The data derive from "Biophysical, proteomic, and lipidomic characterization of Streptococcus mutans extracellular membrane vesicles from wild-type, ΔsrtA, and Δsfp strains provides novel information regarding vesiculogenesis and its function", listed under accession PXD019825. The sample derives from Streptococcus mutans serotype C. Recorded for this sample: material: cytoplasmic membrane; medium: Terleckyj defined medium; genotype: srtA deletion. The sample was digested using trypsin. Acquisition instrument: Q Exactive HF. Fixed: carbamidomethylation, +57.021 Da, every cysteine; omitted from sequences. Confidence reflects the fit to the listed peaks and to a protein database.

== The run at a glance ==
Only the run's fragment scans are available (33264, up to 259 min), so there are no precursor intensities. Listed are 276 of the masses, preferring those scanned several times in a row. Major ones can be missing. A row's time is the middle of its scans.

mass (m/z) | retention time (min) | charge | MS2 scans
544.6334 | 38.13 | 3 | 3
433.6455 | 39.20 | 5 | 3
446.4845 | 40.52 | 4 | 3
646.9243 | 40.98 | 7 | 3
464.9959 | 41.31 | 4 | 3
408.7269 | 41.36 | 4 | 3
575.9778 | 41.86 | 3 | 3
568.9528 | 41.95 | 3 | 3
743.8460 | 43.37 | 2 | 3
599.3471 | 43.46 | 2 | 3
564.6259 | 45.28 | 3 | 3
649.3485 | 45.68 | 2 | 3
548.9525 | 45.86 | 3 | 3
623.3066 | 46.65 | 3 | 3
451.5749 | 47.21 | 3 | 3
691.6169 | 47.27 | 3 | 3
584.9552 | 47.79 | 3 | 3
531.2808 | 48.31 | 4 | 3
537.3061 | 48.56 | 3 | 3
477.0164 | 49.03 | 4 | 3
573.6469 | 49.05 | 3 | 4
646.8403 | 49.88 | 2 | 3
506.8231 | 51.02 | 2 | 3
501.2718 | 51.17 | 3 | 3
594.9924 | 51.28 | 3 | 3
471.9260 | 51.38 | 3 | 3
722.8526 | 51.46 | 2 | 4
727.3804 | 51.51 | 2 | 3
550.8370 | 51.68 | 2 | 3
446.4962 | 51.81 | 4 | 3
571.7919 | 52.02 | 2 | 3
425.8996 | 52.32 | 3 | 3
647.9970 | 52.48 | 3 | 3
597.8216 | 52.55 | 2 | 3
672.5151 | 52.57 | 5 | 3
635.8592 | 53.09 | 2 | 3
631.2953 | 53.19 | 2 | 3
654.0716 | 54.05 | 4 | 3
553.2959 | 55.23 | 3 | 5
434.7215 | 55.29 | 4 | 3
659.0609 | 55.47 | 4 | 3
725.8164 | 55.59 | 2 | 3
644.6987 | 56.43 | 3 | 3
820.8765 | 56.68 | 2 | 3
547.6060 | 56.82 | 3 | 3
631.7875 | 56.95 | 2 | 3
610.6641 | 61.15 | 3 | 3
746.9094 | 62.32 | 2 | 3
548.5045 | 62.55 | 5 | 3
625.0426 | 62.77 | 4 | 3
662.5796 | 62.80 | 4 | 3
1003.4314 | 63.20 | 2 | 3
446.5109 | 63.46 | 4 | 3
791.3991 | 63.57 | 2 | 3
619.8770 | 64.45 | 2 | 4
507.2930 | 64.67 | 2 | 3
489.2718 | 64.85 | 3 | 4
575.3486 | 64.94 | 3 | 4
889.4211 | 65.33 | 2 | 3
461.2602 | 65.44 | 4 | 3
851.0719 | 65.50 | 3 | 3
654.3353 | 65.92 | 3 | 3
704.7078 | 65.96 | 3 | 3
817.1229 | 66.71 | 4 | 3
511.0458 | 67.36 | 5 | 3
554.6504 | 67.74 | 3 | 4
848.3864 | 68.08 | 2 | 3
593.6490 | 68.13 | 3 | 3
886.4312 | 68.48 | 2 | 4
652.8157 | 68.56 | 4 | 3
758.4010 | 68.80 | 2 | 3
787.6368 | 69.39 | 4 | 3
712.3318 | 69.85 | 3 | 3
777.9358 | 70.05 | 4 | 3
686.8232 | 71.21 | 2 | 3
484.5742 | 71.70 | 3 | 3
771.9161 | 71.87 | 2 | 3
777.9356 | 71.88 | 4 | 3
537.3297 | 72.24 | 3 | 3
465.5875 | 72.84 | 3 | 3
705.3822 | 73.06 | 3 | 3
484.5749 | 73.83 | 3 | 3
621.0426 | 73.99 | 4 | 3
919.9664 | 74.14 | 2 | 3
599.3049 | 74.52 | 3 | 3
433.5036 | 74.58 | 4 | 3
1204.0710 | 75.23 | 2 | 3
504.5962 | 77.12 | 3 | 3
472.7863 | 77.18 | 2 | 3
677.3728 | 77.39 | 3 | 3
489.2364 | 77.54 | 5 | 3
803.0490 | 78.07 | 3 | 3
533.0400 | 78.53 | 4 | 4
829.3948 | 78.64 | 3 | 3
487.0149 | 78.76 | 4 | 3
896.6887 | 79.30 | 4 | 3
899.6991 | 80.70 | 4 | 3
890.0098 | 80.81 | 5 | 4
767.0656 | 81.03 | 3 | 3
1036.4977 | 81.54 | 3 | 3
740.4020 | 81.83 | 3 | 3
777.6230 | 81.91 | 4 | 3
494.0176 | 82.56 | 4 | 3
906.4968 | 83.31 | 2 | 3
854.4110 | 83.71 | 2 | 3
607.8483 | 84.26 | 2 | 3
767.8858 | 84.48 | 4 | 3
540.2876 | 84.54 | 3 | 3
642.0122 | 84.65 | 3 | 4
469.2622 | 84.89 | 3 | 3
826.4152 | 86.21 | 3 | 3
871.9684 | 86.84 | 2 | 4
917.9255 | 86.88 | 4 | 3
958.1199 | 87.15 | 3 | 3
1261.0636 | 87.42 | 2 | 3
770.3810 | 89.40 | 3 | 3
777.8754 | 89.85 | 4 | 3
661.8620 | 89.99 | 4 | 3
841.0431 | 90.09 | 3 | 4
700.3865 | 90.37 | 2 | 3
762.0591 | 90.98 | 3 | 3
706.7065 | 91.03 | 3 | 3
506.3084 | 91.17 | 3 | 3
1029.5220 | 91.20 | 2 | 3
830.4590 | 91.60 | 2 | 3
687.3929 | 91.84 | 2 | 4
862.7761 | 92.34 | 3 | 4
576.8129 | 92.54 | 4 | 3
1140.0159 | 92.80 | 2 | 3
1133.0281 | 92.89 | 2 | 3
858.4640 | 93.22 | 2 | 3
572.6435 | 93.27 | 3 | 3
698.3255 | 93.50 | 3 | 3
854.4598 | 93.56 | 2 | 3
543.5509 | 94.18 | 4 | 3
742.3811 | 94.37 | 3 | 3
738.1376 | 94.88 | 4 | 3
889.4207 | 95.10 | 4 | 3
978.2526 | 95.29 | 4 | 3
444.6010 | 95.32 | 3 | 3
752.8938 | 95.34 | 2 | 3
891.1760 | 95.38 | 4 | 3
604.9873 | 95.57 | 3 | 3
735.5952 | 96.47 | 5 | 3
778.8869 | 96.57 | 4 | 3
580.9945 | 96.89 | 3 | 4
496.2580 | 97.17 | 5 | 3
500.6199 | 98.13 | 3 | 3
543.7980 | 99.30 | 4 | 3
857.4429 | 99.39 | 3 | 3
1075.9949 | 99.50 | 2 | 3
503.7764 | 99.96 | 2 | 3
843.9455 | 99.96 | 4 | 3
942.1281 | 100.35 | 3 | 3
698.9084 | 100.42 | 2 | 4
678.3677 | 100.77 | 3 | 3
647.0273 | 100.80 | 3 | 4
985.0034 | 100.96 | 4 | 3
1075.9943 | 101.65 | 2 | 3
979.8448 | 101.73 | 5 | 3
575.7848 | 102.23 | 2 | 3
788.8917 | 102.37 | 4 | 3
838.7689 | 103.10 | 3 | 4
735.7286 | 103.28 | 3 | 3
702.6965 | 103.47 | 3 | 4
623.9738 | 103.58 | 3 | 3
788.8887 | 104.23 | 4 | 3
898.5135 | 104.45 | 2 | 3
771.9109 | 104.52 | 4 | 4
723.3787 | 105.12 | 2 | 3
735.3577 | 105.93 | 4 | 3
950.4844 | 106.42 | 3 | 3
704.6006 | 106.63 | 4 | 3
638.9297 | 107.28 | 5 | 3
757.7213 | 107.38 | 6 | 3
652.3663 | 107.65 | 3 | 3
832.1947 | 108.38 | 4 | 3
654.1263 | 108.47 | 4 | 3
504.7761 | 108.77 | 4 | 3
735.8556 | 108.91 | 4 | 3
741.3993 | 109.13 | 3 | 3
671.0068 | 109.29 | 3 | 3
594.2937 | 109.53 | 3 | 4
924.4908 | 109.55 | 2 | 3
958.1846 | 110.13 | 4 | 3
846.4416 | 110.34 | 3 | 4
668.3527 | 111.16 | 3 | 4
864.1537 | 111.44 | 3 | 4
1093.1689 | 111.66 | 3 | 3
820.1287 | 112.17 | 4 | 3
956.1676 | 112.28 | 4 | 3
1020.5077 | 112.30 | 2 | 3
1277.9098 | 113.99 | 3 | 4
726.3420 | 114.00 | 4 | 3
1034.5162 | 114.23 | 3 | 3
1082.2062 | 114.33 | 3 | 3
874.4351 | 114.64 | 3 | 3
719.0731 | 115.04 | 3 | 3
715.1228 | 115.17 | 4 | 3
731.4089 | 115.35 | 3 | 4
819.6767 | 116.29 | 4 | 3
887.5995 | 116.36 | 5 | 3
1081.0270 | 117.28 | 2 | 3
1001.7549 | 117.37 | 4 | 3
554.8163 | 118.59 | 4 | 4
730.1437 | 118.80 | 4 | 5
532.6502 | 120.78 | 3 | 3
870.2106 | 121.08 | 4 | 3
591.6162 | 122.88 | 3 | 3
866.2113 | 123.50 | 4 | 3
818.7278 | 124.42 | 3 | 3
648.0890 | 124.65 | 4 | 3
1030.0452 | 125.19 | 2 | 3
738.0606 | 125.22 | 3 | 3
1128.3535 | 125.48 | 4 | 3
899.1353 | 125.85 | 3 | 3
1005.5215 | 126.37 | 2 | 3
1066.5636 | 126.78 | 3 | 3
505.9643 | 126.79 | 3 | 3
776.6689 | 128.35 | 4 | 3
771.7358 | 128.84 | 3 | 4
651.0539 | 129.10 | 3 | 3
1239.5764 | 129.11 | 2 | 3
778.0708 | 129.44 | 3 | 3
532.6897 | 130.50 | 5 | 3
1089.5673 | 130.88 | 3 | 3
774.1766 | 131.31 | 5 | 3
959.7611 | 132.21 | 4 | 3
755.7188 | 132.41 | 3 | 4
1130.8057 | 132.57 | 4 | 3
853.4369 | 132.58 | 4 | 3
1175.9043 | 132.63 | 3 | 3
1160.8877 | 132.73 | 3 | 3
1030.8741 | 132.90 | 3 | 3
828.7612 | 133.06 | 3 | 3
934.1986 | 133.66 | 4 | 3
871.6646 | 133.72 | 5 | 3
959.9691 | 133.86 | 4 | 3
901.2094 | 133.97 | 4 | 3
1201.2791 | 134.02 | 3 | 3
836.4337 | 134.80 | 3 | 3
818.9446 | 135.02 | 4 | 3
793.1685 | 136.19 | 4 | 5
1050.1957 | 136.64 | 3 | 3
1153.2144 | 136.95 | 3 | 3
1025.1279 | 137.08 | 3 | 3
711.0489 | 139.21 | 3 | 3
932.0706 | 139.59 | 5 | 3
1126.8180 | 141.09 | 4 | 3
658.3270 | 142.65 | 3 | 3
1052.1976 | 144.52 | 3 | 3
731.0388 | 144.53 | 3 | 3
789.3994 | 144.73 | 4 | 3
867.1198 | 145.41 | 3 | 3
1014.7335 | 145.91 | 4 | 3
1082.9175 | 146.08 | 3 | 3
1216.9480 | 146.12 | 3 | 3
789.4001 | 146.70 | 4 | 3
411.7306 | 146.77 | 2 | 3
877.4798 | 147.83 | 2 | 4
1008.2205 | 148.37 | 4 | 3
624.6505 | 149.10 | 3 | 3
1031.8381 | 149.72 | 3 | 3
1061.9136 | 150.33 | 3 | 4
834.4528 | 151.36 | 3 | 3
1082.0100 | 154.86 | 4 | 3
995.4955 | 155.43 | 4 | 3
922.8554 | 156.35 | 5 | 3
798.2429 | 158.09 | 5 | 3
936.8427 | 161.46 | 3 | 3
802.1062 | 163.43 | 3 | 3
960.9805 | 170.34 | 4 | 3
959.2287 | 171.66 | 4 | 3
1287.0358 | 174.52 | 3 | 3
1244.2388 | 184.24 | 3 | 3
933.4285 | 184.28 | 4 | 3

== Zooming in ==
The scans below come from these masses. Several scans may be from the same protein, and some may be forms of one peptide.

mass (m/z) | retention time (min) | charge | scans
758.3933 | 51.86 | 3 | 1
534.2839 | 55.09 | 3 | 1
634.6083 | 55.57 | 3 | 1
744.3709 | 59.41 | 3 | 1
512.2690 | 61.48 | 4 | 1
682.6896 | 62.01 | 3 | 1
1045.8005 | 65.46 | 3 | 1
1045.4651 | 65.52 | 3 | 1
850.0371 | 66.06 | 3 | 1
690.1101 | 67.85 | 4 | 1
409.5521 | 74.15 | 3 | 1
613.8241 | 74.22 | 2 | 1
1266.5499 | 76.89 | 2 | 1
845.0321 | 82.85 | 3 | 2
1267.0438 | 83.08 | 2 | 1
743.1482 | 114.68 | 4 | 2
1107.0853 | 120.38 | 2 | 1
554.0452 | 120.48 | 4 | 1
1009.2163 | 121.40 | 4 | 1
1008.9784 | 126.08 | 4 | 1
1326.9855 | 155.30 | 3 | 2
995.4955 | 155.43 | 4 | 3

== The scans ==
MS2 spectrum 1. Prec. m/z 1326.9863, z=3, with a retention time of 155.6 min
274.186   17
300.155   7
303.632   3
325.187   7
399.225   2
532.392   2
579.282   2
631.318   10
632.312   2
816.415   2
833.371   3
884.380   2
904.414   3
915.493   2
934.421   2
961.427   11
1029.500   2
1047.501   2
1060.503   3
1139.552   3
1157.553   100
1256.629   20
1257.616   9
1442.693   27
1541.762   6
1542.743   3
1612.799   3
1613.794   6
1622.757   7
Peptide: GELVFDASDIQGYLNPQVSGYLAVWVPVGASDNQDVR (0.90)
Marked peaks:
274.186   17 [y2]
300.155   7 [b3]
303.632   3 [unknown]
325.187   7 [LNP internal]
399.225   2 [b4]
532.392   2 [unknown]
579.282   2 [y11^2+]
631.318   10 [y5]
632.312   2 [unknown]
816.415   2 [unknown]
833.371   3 [y7]
884.380   2 [unknown]
904.414   3 [y8]
915.493   2 [unknown]
934.421   2 [b9]
961.427   11 [y9]
1029.500   2 [b10-H2O]
1047.501   2 [b10]
1060.503   3 [y10]
1139.552   3 [y11-H2O]
1157.553   100 [y11]
1256.629   20 [y12]
1257.616   9 [unknown]
1442.693   27 [y13]
1541.762   6 [y14]
1542.743   3 [unknown]
1612.799   3 [y15]
1613.794   6 [y15 isotope]
1622.757   7 [b15]

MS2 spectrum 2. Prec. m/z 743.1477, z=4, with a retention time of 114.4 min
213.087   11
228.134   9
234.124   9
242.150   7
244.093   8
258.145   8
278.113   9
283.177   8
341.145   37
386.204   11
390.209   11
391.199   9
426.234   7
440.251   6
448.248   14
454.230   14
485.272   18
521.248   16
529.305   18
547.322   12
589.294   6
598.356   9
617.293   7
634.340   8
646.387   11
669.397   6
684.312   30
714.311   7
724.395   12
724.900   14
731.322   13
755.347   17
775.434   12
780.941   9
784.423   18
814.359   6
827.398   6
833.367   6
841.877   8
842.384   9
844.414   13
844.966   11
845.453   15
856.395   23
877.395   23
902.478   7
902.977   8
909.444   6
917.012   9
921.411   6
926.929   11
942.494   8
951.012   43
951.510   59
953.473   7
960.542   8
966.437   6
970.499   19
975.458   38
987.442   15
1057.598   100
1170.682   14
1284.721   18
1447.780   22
Peptide: SGIQVIADWVPDQIYNLPGKEVVTATR (0.99)
Marked peaks:
213.087   11 [PD internal]
228.134   9 [QV internal]
234.124   9 [unknown]
242.150   7 [IQ internal]
244.093   8 [DQ internal]
258.145   8 [b3]
278.113   9 [YN internal]
283.177   8 [PGK internal]
341.145   37 [PDQ internal]
386.204   11 [b4]
390.209   11 [unknown]
391.199   9 [IYN internal]
426.234   7 [unknown]
440.251   6 [unknown]
448.248   14 [y4]
454.230   14 [PDQI internal]
485.272   18 [b5]
521.248   16 [unknown]
529.305   18 [y10^2+]
547.322   12 [y5]
589.294   6 [unknown]
598.356   9 [b6]
617.293   7 [PDQIY internal]
634.340   8 [y17^3+]
646.387   11 [y6]
669.397   6 [b7]
684.312   30 [unknown]
714.311   7 [unknown]
724.395   12 [y13^2+]
724.900   14 [y13^2+ isotope]
731.322   13 [unknown]
755.347   17 [unknown]
775.434   12 [y7]
780.941   9 [y14^2+]
784.423   18 [b8]
814.359   6 [unknown]
827.398   6 [unknown]
833.367   6 [unknown]
841.877   8 [unknown]
842.384   9 [unknown]
844.414   13 [unknown]
844.966   11 [y15^2+]
845.453   15 [unknown]
856.395   23 [unknown]
877.395   23 [unknown]
902.478   7 [y16^2+]
902.977   8 [y16^2+ isotope]
909.444   6 [unknown]
917.012   9 [unknown]
921.411   6 [unknown]
926.929   11 [unknown]
942.494   8 [y25^3+]
951.012   43 [y17^2+]
951.510   59 [y17^2+ isotope]
953.473   7 [b9-NH3]
960.542   8 [y9]
966.437   6 [unknown]
970.499   19 [b9]
975.458   38 [unknown]
987.442   15 [unknown]
1057.598   100 [y10]
1170.682   14 [y11]
1284.721   18 [y12]
1447.780   22 [y13]

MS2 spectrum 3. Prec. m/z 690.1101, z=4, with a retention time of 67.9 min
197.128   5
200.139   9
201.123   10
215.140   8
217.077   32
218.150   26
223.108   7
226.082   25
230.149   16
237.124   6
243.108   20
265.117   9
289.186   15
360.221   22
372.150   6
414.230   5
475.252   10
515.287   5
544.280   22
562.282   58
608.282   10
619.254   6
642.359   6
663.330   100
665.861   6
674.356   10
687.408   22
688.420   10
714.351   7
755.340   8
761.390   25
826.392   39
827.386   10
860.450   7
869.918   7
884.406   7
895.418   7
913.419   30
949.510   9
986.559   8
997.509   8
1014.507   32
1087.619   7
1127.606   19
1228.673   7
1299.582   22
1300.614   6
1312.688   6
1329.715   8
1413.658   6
Peptide: NQEYRPLLLTTKDGLTSYTSDAAAK picked at isotope +1 (0.99)
Marked peaks:
197.128   5 [LT-H2O internal]
200.139   9 [y2-H2O]
201.123   10 [y2-NH3]
215.140   8 [LT internal]
217.077   32 [unknown]
218.150   26 [y2]
223.108   7 [unknown]
226.082   25 [b2-NH3]
230.149   16 [TK internal]
237.124   6 [YT-CO internal]
243.108   20 [b2]
265.117   9 [YT internal]
289.186   15 [y3]
360.221   22 [y4]
372.150   6 [b3]
414.230   5 [unknown]
475.252   10 [y5]
515.287   5 [unknown]
544.280   22 [y6-H2O]
562.282   58 [y6]
608.282   10 [unknown]
619.254   6 [unknown]
642.359   6 [unknown]
663.330   100 [y7]
665.861   6 [unknown]
674.356   10 [unknown]
687.408   22 [unknown]
688.420   10 [unknown]
714.351   7 [y14^2+]
755.340   8 [unknown]
761.390   25 [b20^3+]
826.392   39 [y8]
827.386   10 [unknown]
860.450   7 [unknown]
869.918   7 [unknown]
884.406   7 [unknown]
895.418   7 [y9-H2O]
913.419   30 [y9]
949.510   9 [unknown]
986.559   8 [unknown]
997.509   8 [b8-NH3]
1014.507   32 [unknown]
1087.619   7 [unknown]
1127.606   19 [b9]
1228.673   7 [b10]
1299.582   22 [unknown]
1300.614   6 [unknown]
1312.688   6 [b11-NH3]
1329.715   8 [b11]
1413.658   6 [unknown]

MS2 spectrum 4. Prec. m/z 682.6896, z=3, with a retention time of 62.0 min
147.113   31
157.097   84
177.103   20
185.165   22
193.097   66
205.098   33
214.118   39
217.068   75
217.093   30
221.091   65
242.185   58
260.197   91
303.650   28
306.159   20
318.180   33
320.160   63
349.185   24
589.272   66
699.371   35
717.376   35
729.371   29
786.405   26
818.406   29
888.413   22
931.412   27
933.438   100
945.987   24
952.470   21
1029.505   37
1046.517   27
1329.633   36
Peptide: GVGYVLKDNASDKYFELK (0.90)
Marked peaks:
147.113   31 [y1]
157.097   84 [b2]
177.103   20 [unknown]
185.165   22 [unknown]
193.097   66 [unknown]
205.098   33 [unknown]
214.118   39 [b3]
217.068   75 [unknown]
217.093   30 [unknown]
221.091   65 [unknown]
242.185   58 [y2-H2O]
260.197   91 [y2]
303.650   28 [unknown]
306.159   20 [unknown]
318.180   33 [unknown]
320.160   63 [VGY internal]
349.185   24 [unknown]
589.272   66 [unknown]
699.371   35 [y5]
717.376   35 [unknown]
729.371   29 [y12^2+]
786.405   26 [unknown]
818.406   29 [unknown]
888.413   22 [unknown]
931.412   27 [unknown]
933.438   100 [unknown]
945.987   24 [unknown]
952.470   21 [unknown]
1029.505   37 [unknown]
1046.517   27 [unknown]
1329.633   36 [y11]

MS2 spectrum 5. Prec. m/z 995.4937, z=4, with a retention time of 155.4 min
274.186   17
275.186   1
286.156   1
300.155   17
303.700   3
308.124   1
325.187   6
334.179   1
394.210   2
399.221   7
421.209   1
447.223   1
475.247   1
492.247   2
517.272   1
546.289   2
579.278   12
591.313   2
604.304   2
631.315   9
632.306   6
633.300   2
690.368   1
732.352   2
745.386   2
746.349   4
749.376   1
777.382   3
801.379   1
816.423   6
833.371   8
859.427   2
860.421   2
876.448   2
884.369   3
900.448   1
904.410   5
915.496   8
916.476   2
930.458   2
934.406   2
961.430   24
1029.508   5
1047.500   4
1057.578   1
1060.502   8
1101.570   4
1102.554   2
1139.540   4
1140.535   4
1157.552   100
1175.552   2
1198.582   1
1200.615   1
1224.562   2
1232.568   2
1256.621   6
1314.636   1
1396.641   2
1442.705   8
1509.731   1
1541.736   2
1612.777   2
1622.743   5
Same neutral mass as scan 1, at another charge and at about the same time. Recurring here: scan 1's y8, y9, y10, y11, y11^2+, y12, y13 and y15.
Peptide: GELVFDASDIQGYLNPQVSGYLAVWVPVGASDNQDVR (0.99)
Marked peaks:
274.186   17 [y2]
275.186   1 [unknown]
286.156   1 [VW internal]
300.155   17 [b3]
303.700   3 [unknown]
308.124   1 [SGY internal]
325.187   6 [LNP internal]
334.179   1 [unknown]
394.210   2 [unknown]
399.221   7 [b4]
421.209   1 [SGYL internal]
447.223   1 [unknown]
475.247   1 [unknown]
492.247   2 [unknown]
517.272   1 [y4]
546.289   2 [b5]
579.278   12 [y11^2+]
591.313   2 [unknown]
604.304   2 [unknown]
631.315   9 [y5]
632.306   6 [PQVSGY internal]
633.300   2 [unknown]
690.368   1 [unknown]
732.352   2 [b7]
745.386   2 [unknown]
746.349   4 [y6]
749.376   1 [unknown]
777.382   3 [unknown]
801.379   1 [b8-H2O]
816.423   6 [unknown]
833.371   8 [y7]
859.427   2 [unknown]
860.421   2 [unknown]
876.448   2 [unknown]
884.369   3 [unknown]
900.448   1 [unknown]
904.410   5 [y8]
915.496   8 [unknown]
916.476   2 [unknown]
930.458   2 [unknown]
934.406   2 [b9]
961.430   24 [y9]
1029.508   5 [unknown]
1047.500   4 [b10]
1057.578   1 [unknown]
1060.502   8 [y10]
1101.570   4 [unknown]
1102.554   2 [unknown]
1139.540   4 [y11-H2O]
1140.535   4 [y11-NH3]
1157.552   100 [y11]
1175.552   2 [b11]
1198.582   1 [unknown]
1200.615   1 [unknown]
1224.562   2 [unknown]
1232.568   2 [b12]
1256.621   6 [y12]
1314.636   1 [unknown]
1396.641   2 [unknown]
1442.705   8 [y13]
1509.731   1 [unknown]
1541.736   2 [unknown]
1612.777   2 [y15]
1622.743   5 [b15]

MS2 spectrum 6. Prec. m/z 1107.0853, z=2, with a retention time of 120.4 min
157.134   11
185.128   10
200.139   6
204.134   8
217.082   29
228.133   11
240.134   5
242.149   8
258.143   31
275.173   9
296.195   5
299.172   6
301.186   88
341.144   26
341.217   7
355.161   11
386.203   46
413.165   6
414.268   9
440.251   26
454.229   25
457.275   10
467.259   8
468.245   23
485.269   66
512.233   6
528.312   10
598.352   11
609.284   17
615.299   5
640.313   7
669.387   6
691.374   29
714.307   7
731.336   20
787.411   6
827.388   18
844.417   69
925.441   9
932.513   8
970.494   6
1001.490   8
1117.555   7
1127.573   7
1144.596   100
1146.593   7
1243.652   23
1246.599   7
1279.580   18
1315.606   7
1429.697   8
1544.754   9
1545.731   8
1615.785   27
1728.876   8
Relative to scan 2, this peptide measures about 756.41 Da lighter. Shared peaks include scan 2's b3, b4, b5, b6, b7 and b9. Shifted by that mass: that scan's y9 to 204.134 (y2 here), y10 to 301.186 (y3 here), y11 to 414.268 (y4 here), y12 to 528.312 (y5 here), y13 to 691.374 (y6 here).
Peptide: SGIQVIADWVPDQIYNLPGK (0.99)
Marked peaks:
157.134   11 [IA-CO internal]
185.128   10 [IA internal]
200.139   6 [QV-CO internal]
204.134   8 [y2]
217.082   29 [unknown]
228.133   11 [QV internal]
240.134   5 [b3-H2O]
242.149   8 [IQ internal]
258.143   31 [b3]
275.173   9 [unknown]
296.195   5 [unknown]
299.172   6 [GIQ internal]
301.186   88 [y3]
341.144   26 [PDQ internal]
341.217   7 [IQV internal]
355.161   11 [unknown]
386.203   46 [b4]
413.165   6 [unknown]
414.268   9 [y4]
440.251   26 [unknown]
454.229   25 [PDQI internal]
457.275   10 [a5]
467.259   8 [b5-H2O]
468.245   23 [b5-NH3]
485.269   66 [b5]
512.233   6 [unknown]
528.312   10 [y5]
598.352   11 [b6]
609.284   17 [unknown]
615.299   5 [unknown]
640.313   7 [unknown]
669.387   6 [b7]
691.374   29 [y6]
714.307   7 [unknown]
731.336   20 [PDQIYN internal]
787.411   6 [unknown]
827.388   18 [unknown]
844.417   69 [unknown]
925.441   9 [unknown]
932.513   8 [y8]
970.494   6 [b9]
1001.490   8 [unknown]
1117.555   7 [unknown]
1127.573   7 [y10-NH3]
1144.596   100 [y10]
1146.593   7 [unknown]
1243.652   23 [y11]
1246.599   7 [unknown]
1279.580   18 [unknown]
1315.606   7 [unknown]
1429.697   8 [unknown]
1544.754   9 [y13]
1545.731   8 [unknown]
1615.785   27 [y14]
1728.876   8 [y15]

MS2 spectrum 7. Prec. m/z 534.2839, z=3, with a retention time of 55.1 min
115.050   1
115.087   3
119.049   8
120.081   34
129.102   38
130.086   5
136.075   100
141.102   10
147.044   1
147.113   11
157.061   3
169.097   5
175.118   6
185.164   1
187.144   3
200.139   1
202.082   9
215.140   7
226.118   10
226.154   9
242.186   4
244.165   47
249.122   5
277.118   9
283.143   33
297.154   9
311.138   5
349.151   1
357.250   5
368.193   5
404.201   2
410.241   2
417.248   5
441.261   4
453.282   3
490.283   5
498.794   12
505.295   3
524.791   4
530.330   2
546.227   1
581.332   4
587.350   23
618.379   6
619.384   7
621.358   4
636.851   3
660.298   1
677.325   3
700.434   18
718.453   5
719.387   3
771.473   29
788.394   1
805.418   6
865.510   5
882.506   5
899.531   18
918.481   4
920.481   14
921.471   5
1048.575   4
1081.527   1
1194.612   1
Peptide: YFELKGNQTYLPK (0.99)
Marked peaks:
115.050   1 [unknown]
115.087   3 [unknown]
119.049   8 [unknown]
120.081   34 [Imm-F]
129.102   38 [y1-H2O]
130.086   5 [y1-NH3]
136.075   100 [Imm-Y]
141.102   10 [unknown]
147.044   1 [unknown]
147.113   11 [y1]
157.061   3 [unknown]
169.097   5 [unknown]
175.118   6 [unknown]
185.164   1 [unknown]
187.144   3 [unknown]
200.139   1 [unknown]
202.082   9 [unknown]
215.140   7 [unknown]
226.118   10 [unknown]
226.154   9 [y2-H2O]
242.186   4 [LK internal]
244.165   47 [y2]
249.122   5 [FE-CO internal]
277.118   9 [FE internal]
283.143   33 [a2]
297.154   9 [unknown]
311.138   5 [b2]
349.151   1 [unknown]
357.250   5 [y3]
368.193   5 [unknown]
404.201   2 [unknown]
410.241   2 [unknown]
417.248   5 [unknown]
441.261   4 [unknown]
453.282   3 [unknown]
490.283   5 [unknown]
498.794   12 [unknown]
505.295   3 [unknown]
524.791   4 [y9^2+]
530.330   2 [unknown]
546.227   1 [unknown]
581.332   4 [y10^2+]
587.350   23 [unknown]
618.379   6 [unknown]
619.384   7 [unknown]
621.358   4 [y5]
636.851   3 [y11-H2O^2+]
660.298   1 [unknown]
677.325   3 [unknown]
700.434   18 [unknown]
718.453   5 [unknown]
719.387   3 [y12^2+]
771.473   29 [unknown]
788.394   1 [unknown]
805.418   6 [unknown]
865.510   5 [unknown]
882.506   5 [unknown]
899.531   18 [unknown]
918.481   4 [unknown]
920.481   14 [y8]
921.471   5 [unknown]
1048.575   4 [y9]
1081.527   1 [b9]
1194.612   1 [unknown]
Apparently also in the isolation window: APQALGILER, charge 2, m/z 534.31; its peaks: b2 169.097, y1 175.118, b3 297.154, b4 368.193, y3 417.248, y4 530.330, y5 587.350, y6 700.434, y7 771.473, y8 899.531

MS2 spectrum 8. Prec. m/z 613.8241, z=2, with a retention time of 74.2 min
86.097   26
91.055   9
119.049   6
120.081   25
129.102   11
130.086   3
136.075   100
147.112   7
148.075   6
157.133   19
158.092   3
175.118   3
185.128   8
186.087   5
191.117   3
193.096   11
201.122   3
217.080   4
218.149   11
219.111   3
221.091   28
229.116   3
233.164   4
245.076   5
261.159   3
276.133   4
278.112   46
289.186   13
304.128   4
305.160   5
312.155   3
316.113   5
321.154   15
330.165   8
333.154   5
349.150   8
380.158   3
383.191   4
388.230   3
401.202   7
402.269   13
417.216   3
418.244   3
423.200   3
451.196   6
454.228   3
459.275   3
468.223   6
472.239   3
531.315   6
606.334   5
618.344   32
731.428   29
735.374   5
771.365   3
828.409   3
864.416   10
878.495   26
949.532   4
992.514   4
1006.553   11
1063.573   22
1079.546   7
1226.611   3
Peptide: YGGAFLSELAAK (0.99)
Marked peaks:
86.097   26 [Imm-L/I]
91.055   9 [unknown]
119.049   6 [unknown]
120.081   25 [Imm-F]
129.102   11 [y1-H2O]
130.086   3 [y1-NH3]
136.075   100 [Imm-Y]
147.112   7 [y1]
148.075   6 [unknown]
157.133   19 [unknown]
158.092   3 [unknown]
175.118   3 [unknown]
185.128   8 [unknown]
186.087   5 [GGA internal]
191.117   3 [AF-CO internal]
193.096   11 [a2]
201.122   3 [y2-NH3]
217.080   4 [SE internal]
218.149   11 [y2]
219.111   3 [AF internal]
221.091   28 [b2]
229.116   3 [unknown]
233.164   4 [FL-CO internal]
245.076   5 [unknown]
261.159   3 [FL internal]
276.133   4 [GAF internal]
278.112   46 [b3]
289.186   13 [y3]
304.128   4 [unknown]
305.160   5 [unknown]
312.155   3 [LSE-H2O internal]
316.113   5 [unknown]
321.154   15 [a4]
330.165   8 [LSE internal]
333.154   5 [GGAF internal]
349.150   8 [b4]
380.158   3 [unknown]
383.191   4 [unknown]
388.230   3 [unknown]
401.202   7 [SELA internal]
402.269   13 [y4]
417.216   3 [unknown]
418.244   3 [unknown]
423.200   3 [unknown]
451.196   6 [unknown]
454.228   3 [unknown]
459.275   3 [unknown]
468.223   6 [unknown]
472.239   3 [unknown]
531.315   6 [y5]
606.334   5 [unknown]
618.344   32 [y6]
731.428   29 [y7]
735.374   5 [unknown]
771.365   3 [unknown]
828.409   3 [unknown]
864.416   10 [unknown]
878.495   26 [y8]
949.532   4 [y9]
992.514   4 [unknown]
1006.553   11 [y10]
1063.573   22 [y11]
1079.546   7 [unknown]
1226.611   3 [unknown]
Apparently also in the isolation window: AIIDEAFSKEEFAAAAR, charge 3, m/z 613.65; its peaks: y1 175.118, b2 185.128, y4 388.230, y6 606.334, y7 735.374, y8 864.416, y9 992.514, y10 1079.546, y11 1226.611

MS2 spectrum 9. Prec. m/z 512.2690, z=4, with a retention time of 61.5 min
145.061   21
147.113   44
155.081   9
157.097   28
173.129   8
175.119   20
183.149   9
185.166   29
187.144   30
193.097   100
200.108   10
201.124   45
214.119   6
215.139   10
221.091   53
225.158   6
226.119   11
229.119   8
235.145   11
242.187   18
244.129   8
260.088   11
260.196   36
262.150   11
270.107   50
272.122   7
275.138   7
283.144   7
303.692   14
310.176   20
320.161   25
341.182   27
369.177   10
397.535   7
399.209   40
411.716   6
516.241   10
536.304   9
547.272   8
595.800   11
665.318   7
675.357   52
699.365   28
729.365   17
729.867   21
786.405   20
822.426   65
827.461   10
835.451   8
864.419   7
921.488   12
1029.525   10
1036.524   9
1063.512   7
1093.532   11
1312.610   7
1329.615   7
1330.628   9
The same neutral mass as scan 4, at another charge. The peaks in common include that scan's b2, b3, y1, y2, y5, y11 and y12^2+.
Peptide: GVGYVLKDNASDKYFELK (0.99)
Marked peaks:
145.061   21 [unknown]
147.113   44 [y1]
155.081   9 [unknown]
157.097   28 [b2]
173.129   8 [unknown]
175.119   20 [unknown]
183.149   9 [unknown]
185.166   29 [unknown]
187.144   30 [unknown]
193.097   100 [unknown]
200.108   10 [unknown]
201.124   45 [unknown]
214.119   6 [b3]
215.139   10 [unknown]
221.091   53 [unknown]
225.158   6 [unknown]
226.119   11 [unknown]
229.119   8 [unknown]
235.145   11 [unknown]
242.187   18 [y2-H2O]
244.129   8 [unknown]
260.088   11 [unknown]
260.196   36 [y2]
262.150   11 [unknown]
270.107   50 [unknown]
272.122   7 [unknown]
275.138   7 [unknown]
283.144   7 [unknown]
303.692   14 [unknown]
310.176   20 [unknown]
320.161   25 [VGY internal]
341.182   27 [y5-H2O^2+]
369.177   10 [unknown]
397.535   7 [unknown]
399.209   40 [unknown]
411.716   6 [unknown]
516.241   10 [unknown]
536.304   9 [y4]
547.272   8 [unknown]
595.800   11 [unknown]
665.318   7 [y11^2+]
675.357   52 [unknown]
699.365   28 [y5]
729.365   17 [y12^2+]
729.867   21 [y12^2+ isotope]
786.405   20 [unknown]
822.426   65 [unknown]
827.461   10 [y6]
835.451   8 [y14^2+]
864.419   7 [unknown]
921.488   12 [unknown]
1029.525   10 [y8]
1036.524   9 [unknown]
1063.512   7 [unknown]
1093.532   11 [unknown]
1312.610   7 [y11-NH3]
1329.615   7 [y11]
1330.628   9 [y11 isotope]

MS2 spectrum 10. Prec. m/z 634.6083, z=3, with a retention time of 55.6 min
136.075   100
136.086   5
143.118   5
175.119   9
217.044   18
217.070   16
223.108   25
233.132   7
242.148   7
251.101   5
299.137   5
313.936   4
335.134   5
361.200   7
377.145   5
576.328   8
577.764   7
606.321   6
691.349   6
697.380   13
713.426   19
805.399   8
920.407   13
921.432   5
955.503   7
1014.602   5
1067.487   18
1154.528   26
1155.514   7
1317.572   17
Peptide: YSNGYYSFDNDSKWR (0.99)
Marked peaks:
136.075   100 [Imm-Y]
136.086   5 [unknown]
143.118   5 [unknown]
175.119   9 [y1]
217.044   18 [unknown]
217.070   16 [unknown]
223.108   25 [a2]
233.132   7 [unknown]
242.148   7 [unknown]
251.101   5 [b2]
299.137   5 [unknown]
313.936   4 [unknown]
335.134   5 [NGY internal]
361.200   7 [y2]
377.145   5 [FDN internal]
576.328   8 [y4]
577.764   7 [y9^2+]
606.321   6 [unknown]
691.349   6 [y5]
697.380   13 [unknown]
713.426   19 [unknown]
805.399   8 [y6]
920.407   13 [y7]
921.432   5 [unknown]
955.503   7 [unknown]
1014.602   5 [unknown]
1067.487   18 [y8]
1154.528   26 [y9]
1155.514   7 [unknown]
1317.572   17 [y10]

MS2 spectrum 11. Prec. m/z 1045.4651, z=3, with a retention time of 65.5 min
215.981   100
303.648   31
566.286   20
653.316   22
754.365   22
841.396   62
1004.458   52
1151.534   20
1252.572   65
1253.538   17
Peptide: QMTNKEASTGFVNDGNGMTFYSTSGYQAK (0.90)
Marked peaks:
215.981   100 [unknown]
303.648   31 [unknown]
566.286   20 [y5]
653.316   22 [y6]
754.365   22 [y7]
841.396   62 [y8]
1004.458   52 [y9]
1151.534   20 [y10]
1252.572   65 [y11]
1253.538   17 [unknown]

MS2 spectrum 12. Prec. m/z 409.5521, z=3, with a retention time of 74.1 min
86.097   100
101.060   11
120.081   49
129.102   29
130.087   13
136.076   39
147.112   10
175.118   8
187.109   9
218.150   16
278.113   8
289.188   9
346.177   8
The same neutral mass as scan 8, at another charge and at about the same time. Recurring here: scan 8's b3, y1, y2 and y3.
Peptide: YGGAFLSELAAK (0.90)
Marked peaks:
86.097   100 [Imm-L/I]
101.060   11 [unknown]
120.081   49 [Imm-F]
129.102   29 [y1-H2O]
130.087   13 [y1-NH3]
136.076   39 [Imm-Y]
147.112   10 [y1]
175.118   8 [unknown]
187.109   9 [unknown]
218.150   16 [y2]
278.113   8 [b3]
289.188   9 [y3]
346.177   8 [unknown]

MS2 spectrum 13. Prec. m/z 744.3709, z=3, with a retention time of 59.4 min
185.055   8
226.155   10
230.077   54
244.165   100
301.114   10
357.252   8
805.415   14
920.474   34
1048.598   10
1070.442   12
Compared with scan 7, this peptide measures about 630.26 Da heavier. The peaks in common include that scan's y2, y3 and y8.
Peptide: DNASDKYFELKGNQTYLPK (0.90)
Marked peaks:
185.055   8 [unknown]
226.155   10 [y2-H2O]
230.077   54 [b2]
244.165   100 [y2]
301.114   10 [b3]
357.252   8 [y3]
805.415   14 [unknown]
920.474   34 [y8]
1048.598   10 [unknown]
1070.442   12 [b9]

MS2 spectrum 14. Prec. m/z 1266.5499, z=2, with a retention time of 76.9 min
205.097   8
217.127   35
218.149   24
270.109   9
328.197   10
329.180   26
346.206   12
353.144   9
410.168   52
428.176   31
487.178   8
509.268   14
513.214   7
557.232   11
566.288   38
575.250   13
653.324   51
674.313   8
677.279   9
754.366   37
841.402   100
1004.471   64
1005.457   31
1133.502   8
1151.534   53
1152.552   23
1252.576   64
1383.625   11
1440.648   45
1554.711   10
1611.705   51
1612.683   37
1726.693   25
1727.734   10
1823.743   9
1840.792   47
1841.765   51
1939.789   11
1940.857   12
Compared with scan 11, the neutral mass is about 602.29 Da lighter. Recurring here: scan 11's y5, y6, y7, y8, y9, y10 and y11.
Peptide: EASTGFVNDGNGMTFYSTSGYQAK (0.99)
Marked peaks:
205.097   8 [GF internal]
217.127   35 [unknown]
218.149   24 [y2]
270.109   9 [b3-H2O]
328.197   10 [y3-H2O]
329.180   26 [y3-NH3]
346.206   12 [y3]
353.144   9 [unknown]
410.168   52 [unknown]
428.176   31 [b5-H2O]
487.178   8 [unknown]
509.268   14 [y4]
513.214   7 [unknown]
557.232   11 [unknown]
566.288   38 [y5]
575.250   13 [b6-H2O]
653.324   51 [y6]
674.313   8 [b7-H2O]
677.279   9 [unknown]
754.366   37 [y7]
841.402   100 [y8]
1004.471   64 [y9]
1005.457   31 [unknown]
1133.502   8 [unknown]
1151.534   53 [y10]
1152.552   23 [unknown]
1252.576   64 [y11]
1383.625   11 [y12]
1440.648   45 [y13]
1554.711   10 [y14]
1611.705   51 [y15]
1612.683   37 [unknown]
1726.693   25 [unknown]
1727.734   10 [unknown]
1823.743   9 [y17-NH3]
1840.792   47 [y17]
1841.765   51 [unknown]
1939.789   11 [unknown]
1940.857   12 [unknown]

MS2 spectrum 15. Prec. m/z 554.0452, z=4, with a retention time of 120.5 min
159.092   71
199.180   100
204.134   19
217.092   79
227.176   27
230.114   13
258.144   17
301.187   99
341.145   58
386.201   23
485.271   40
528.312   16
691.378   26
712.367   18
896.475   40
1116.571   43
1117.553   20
Same neutral mass as scan 6, in a different charge state and at about the same time. Recurring here: that scan's b3, b4, b5, y2, y3, y5 and y6.
Peptide: SGIQVIADWVPDQIYNLPGK (0.90)
Marked peaks:
159.092   71 [Imm-W]
199.180   100 [unknown]
204.134   19 [y2]
217.092   79 [unknown]
227.176   27 [unknown]
230.114   13 [unknown]
258.144   17 [b3]
301.187   99 [y3]
341.145   58 [PDQ internal]
386.201   23 [b4]
485.271   40 [b5]
528.312   16 [y5]
691.378   26 [y6]
712.367   18 [unknown]
896.475   40 [unknown]
1116.571   43 [unknown]
1117.553   20 [unknown]

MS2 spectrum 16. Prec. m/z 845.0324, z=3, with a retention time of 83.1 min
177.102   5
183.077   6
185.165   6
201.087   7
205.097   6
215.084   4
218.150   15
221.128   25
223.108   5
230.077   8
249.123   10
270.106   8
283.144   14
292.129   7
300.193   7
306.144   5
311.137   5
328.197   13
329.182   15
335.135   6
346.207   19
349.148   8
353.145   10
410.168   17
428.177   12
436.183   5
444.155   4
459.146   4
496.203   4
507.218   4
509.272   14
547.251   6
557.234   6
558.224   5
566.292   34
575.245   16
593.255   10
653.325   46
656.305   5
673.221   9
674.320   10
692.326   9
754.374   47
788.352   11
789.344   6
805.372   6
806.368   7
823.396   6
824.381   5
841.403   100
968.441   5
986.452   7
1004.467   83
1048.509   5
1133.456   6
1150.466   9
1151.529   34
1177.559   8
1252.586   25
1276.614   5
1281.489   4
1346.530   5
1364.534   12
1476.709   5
Compared with scan 14, this peptide measures about 0.99 Da heavier. Shared peaks include that scan's y4, y5, y6, y7, y8, y9, y10 and y11.
Peptide: EASTGFVNDGN[Deamidated]GMTFYSTSGYQAK (0.90)
Marked peaks:
177.102   5 [GF-CO internal]
183.077   6 [b2-H2O]
185.165   6 [unknown]
201.087   7 [b2]
205.097   6 [GF internal]
215.084   4 [unknown]
218.150   15 [y2]
221.128   25 [TF-CO internal]
223.108   5 [unknown]
230.077   8 [ND internal]
249.123   10 [TF internal]
270.106   8 [b3-H2O]
283.144   14 [FY-CO internal]
292.129   7 [YQ internal]
300.193   7 [unknown]
306.144   5 [TGF internal]
311.137   5 [FY internal]
328.197   13 [y3-H2O]
329.182   15 [y3-NH3]
335.135   6 [unknown]
346.207   19 [y3]
349.148   8 [GYQ internal]
353.145   10 [unknown]
410.168   17 [unknown]
428.177   12 [b5-H2O]
436.183   5 [SGYQ internal]
444.155   4 [unknown]
459.146   4 [unknown]
496.203   4 [unknown]
507.218   4 [unknown]
509.272   14 [y4]
547.251   6 [unknown]
557.234   6 [unknown]
558.224   5 [unknown]
566.292   34 [y5]
575.245   16 [b6-H2O]
593.255   10 [b6]
653.325   46 [y6]
656.305   5 [unknown]
673.221   9 [unknown]
674.320   10 [b7-H2O]
692.326   9 [b7]
754.374   47 [y7]
788.352   11 [b8-H2O]
789.344   6 [b8-NH3]
805.372   6 [unknown]
806.368   7 [b8]
823.396   6 [y8-H2O]
824.381   5 [y8-NH3]
841.403   100 [y8]
968.441   5 [unknown]
986.452   7 [y9-H2O]
1004.467   83 [y9]
1048.509   5 [unknown]
1133.456   6 [unknown]
1150.466   9 [b12]
1151.529   34 [y10]
1177.559   8 [unknown]
1252.586   25 [y11]
1276.614   5 [unknown]
1281.489   4 [unknown]
1346.530   5 [unknown]
1364.534   12 [b14-H2O]
1476.709   5 [unknown]

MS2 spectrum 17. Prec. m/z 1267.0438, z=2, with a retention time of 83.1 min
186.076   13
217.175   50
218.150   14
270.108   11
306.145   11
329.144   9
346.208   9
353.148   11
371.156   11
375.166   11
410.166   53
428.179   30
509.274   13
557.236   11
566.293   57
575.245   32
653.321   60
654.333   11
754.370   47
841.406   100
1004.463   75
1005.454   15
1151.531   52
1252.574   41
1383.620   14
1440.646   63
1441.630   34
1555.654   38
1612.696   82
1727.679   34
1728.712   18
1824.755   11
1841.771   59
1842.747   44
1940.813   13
The same neutral mass as scan 16, in a different charge state and at about the same time. Shared peaks include scan 16's y4, y5, y6, y7, y8, y9, y10 and y11.
Peptide: EASTGFVNDGN[Deamidated]GMTFYSTSGYQAK (0.95)
Marked peaks:
186.076   13 [unknown]
217.175   50 [unknown]
218.150   14 [y2]
270.108   11 [b3-H2O]
306.145   11 [TGF internal]
329.144   9 [VND internal]
346.208   9 [y3]
353.148   11 [unknown]
371.156   11 [b4-H2O]
375.166   11 [unknown]
410.166   53 [unknown]
428.179   30 [b5-H2O]
509.274   13 [y4]
557.236   11 [unknown]
566.293   57 [y5]
575.245   32 [b6-H2O]
653.321   60 [y6]
654.333   11 [unknown]
754.370   47 [y7]
841.406   100 [y8]
1004.463   75 [y9]
1005.454   15 [unknown]
1151.531   52 [y10]
1252.574   41 [y11]
1383.620   14 [y12]
1440.646   63 [y13]
1441.630   34 [unknown]
1555.654   38 [y14]
1612.696   82 [y15]
1727.679   34 [unknown]
1728.712   18 [unknown]
1824.755   11 [y17-NH3]
1841.771   59 [y17]
1842.747   44 [unknown]
1940.813   13 [y18]

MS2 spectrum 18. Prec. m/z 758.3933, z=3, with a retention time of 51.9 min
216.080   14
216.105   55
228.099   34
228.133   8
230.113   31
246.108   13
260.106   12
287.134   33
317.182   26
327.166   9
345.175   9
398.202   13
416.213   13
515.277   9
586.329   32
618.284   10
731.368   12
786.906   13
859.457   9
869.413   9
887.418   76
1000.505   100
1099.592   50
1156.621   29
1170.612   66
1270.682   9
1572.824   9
Peptide: TQGMAVITSNNPSLKLNQNDK (0.90)
Marked peaks:
216.080   14 [unknown]
216.105   55 [unknown]
228.099   34 [unknown]
228.133   8 [unknown]
230.113   31 [b2]
246.108   13 [unknown]
260.106   12 [GMA internal]
287.134   33 [b3]
317.182   26 [unknown]
327.166   9 [unknown]
345.175   9 [unknown]
398.202   13 [unknown]
416.213   13 [ITSN internal]
515.277   9 [unknown]
586.329   32 [unknown]
618.284   10 [y5]
731.368   12 [y6]
786.906   13 [y14^2+]
859.457   9 [y7]
869.413   9 [unknown]
887.418   76 [unknown]
1000.505   100 [unknown]
1099.592   50 [unknown]
1156.621   29 [y10]
1170.612   66 [unknown]
1270.682   9 [y11]
1572.824   9 [y14]

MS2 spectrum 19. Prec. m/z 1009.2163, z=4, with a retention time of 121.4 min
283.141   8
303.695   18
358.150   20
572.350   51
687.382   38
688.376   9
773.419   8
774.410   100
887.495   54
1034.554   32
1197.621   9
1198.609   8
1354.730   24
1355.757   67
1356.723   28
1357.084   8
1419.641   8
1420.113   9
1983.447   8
Peptide: GNWYYFDNNGHMVYGLQHLNGEVQYFLSN[Deamidated]GVQLR (0.60)
Marked peaks:
283.141   8 [unknown]
303.695   18 [unknown]
358.150   20 [b3]
572.350   51 [y5]
687.382   38 [y6]
688.376   9 [unknown]
773.419   8 [unknown]
774.410   100 [y7]
887.495   54 [y8]
1034.554   32 [y9]
1197.621   9 [y10]
1198.609   8 [unknown]
1354.730   24 [unknown]
1355.757   67 [unknown]
1356.723   28 [unknown]
1357.084   8 [unknown]
1419.641   8 [unknown]
1420.113   9 [unknown]
1983.447   8 [unknown]

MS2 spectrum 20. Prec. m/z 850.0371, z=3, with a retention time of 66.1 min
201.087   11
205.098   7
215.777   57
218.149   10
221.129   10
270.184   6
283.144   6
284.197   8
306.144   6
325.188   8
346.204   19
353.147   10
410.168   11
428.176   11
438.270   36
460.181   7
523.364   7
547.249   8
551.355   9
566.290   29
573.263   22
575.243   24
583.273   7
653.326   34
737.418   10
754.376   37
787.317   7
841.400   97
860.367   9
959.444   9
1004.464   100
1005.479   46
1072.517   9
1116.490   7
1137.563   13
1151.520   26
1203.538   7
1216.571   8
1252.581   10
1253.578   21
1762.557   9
Compared with scan 14, this peptide measures about 16.00 Da heavier. The peaks in common include that scan's y3, y5, y6, y7, y8, y9, y10 and y11.
Peptide: EASTGFVNDGNGM[Oxidation]TFYSTSGYQAK (0.90)
Marked peaks:
201.087   11 [b2]
205.098   7 [unknown]
215.777   57 [unknown]
218.149   10 [y2]
221.129   10 [unknown]
270.184   6 [unknown]
283.144   6 [unknown]
284.197   8 [unknown]
306.144   6 [TGF internal]
325.188   8 [unknown]
346.204   19 [y3]
353.147   10 [unknown]
410.168   11 [unknown]
428.176   11 [b5-H2O]
438.270   36 [unknown]
460.181   7 [unknown]
523.364   7 [unknown]
547.249   8 [unknown]
551.355   9 [unknown]
566.290   29 [y5]
573.263   22 [unknown]
575.243   24 [b6-H2O]
583.273   7 [unknown]
653.326   34 [y6]
737.418   10 [unknown]
754.376   37 [y7]
787.317   7 [unknown]
841.400   97 [y8]
860.367   9 [unknown]
959.444   9 [unknown]
1004.464   100 [y9]
1005.479   46 [unknown]
1072.517   9 [unknown]
1116.490   7 [unknown]
1137.563   13 [unknown]
1151.520   26 [y10]
1203.538   7 [unknown]
1216.571   8 [unknown]
1252.581   10 [y11]
1253.578   21 [unknown]
1762.557   9 [unknown]

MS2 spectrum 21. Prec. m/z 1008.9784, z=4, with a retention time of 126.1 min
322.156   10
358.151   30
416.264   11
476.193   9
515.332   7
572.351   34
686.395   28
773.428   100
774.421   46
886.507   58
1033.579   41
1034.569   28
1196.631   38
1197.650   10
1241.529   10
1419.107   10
Peptide: GNWYYFDNNGHMVYGLQHLNGEVQYFLSNGVQLR (0.90)
Marked peaks:
322.156   10 [unknown]
358.151   30 [b3]
416.264   11 [y3]
476.193   9 [unknown]
515.332   7 [y4]
572.351   34 [y5]
686.395   28 [y6]
773.428   100 [y7]
774.421   46 [unknown]
886.507   58 [y8]
1033.579   41 [y9]
1034.569   28 [unknown]
1196.631   38 [y10]
1197.650   10 [unknown]
1241.529   10 [unknown]
1419.107   10 [b24^2+]

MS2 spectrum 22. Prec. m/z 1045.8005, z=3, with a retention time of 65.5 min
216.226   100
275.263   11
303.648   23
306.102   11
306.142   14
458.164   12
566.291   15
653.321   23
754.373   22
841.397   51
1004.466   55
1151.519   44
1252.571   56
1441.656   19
Peptide: QMTNKEASTGFVNDGNGMTFYSTSGYQAK picked at isotope +1 (0.70) / QMTNKEASTGFVNDGN[Deamidated]GMTFYSTSGYQAK (0.15)
Deamidation and a 13C precursor both add about 1 Da.
Marked peaks, assuming the first:
216.226   100 [unknown]
275.263   11 [unknown]
303.648   23 [unknown]
306.102   11 [unknown]
306.142   14 [TGF internal]
458.164   12 [b4-NH3]
566.291   15 [y5]
653.321   23 [y6]
754.373   22 [y7]
841.397   51 [y8]
1004.466   55 [y9]
1151.519   44 [y10]
1252.571   56 [y11]
1441.656   19 [unknown]

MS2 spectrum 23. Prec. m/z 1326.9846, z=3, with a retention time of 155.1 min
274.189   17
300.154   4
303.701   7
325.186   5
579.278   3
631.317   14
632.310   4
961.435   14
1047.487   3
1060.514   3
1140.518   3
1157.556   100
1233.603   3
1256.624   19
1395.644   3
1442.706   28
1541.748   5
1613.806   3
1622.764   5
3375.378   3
Same precursor as scan 1. The peaks in common include scan 1's y5, y9, y10, y11, y11^2+, y12, y13 and y14.
Peptide: GELVFDASDIQGYLNPQVSGYLAVWVPVGASDNQDVR (0.90)
Marked peaks:
274.189   17 [y2]
300.154   4 [b3]
303.701   7 [unknown]
325.186   5 [LNP internal]
579.278   3 [y11^2+]
631.317   14 [y5]
632.310   4 [unknown]
961.435   14 [y9]
1047.487   3 [b10]
1060.514   3 [y10]
1140.518   3 [y11-NH3]
1157.556   100 [y11]
1233.603   3 [unknown]
1256.624   19 [y12]
1395.644   3 [b13]
1442.706   28 [y13]
1541.748   5 [y14]
1613.806   3 [unknown]
1622.764   5 [b15]
3375.378   3 [unknown]

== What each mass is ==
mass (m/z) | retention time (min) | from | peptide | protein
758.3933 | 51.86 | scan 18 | TQGMAVITSNNPSLKLNQNDK | gtfD
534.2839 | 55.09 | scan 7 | YFELKGNQTYLPK | gtfD
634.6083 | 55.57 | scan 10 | YSNGYYSFDNDSKWR | gtfD
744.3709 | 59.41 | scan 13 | DNASDKYFELKGNQTYLPK | gtfD
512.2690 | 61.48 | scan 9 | GVGYVLKDNASDKYFELK | gtfD
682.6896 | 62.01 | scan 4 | GVGYVLKDNASDKYFELK | gtfD
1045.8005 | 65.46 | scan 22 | QMTNKEASTGFVNDGNGMTFYSTSGYQAK picked at isotope +1 (uncertain) | gtfD
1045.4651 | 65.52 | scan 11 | QMTNKEASTGFVNDGNGMTFYSTSGYQAK | gtfD
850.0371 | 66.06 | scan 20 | EASTGFVNDGNGM[Oxidation]TFYSTSGYQAK | gtfD
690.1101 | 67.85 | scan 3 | NQEYRPLLLTTKDGLTSYTSDAAAK picked at isotope +1 | gtfD
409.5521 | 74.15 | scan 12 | YGGAFLSELAAK | gtfD
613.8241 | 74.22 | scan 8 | YGGAFLSELAAK | gtfD
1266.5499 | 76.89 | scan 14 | EASTGFVNDGNGMTFYSTSGYQAK | gtfD
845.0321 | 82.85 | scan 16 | EASTGFVNDGN[Deamidated]GMTFYSTSGYQAK | gtfD
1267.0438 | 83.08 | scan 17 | EASTGFVNDGN[Deamidated]GMTFYSTSGYQAK | gtfD
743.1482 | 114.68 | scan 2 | SGIQVIADWVPDQIYNLPGKEVVTATR | gtfD
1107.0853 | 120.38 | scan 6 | SGIQVIADWVPDQIYNLPGK | gtfD
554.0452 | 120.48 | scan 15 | SGIQVIADWVPDQIYNLPGK | gtfD
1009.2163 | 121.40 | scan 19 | GNWYYFDNNGHMVYGLQHLNGEVQYFLSN[Deamidated]GVQLR (uncertain) | gtfD, if the peptide is right
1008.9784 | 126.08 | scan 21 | GNWYYFDNNGHMVYGLQHLNGEVQYFLSNGVQLR | gtfD
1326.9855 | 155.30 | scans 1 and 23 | GELVFDASDIQGYLNPQVSGYLAVWVPVGASDNQDVR | gtfD
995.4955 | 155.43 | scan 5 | GELVFDASDIQGYLNPQVSGYLAVWVPVGASDNQDVR | gtfD

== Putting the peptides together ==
- Scans 1, 2, 3, 4, 5, 6, 7, 8, 9, 10, 11, 12, 13, 14, 15, 16, 17, 18, 20, 21, 22 and 23: 13 peptides of Glucosyltransferase-S (gtfD, P49331). These scans cover residues 735-755, 766-790, 800-836, 953-979, 1012-1023, 1062-1116, 1125-1158 and 1179-1193 of its 1462 residues. Scan 19 may belong here too.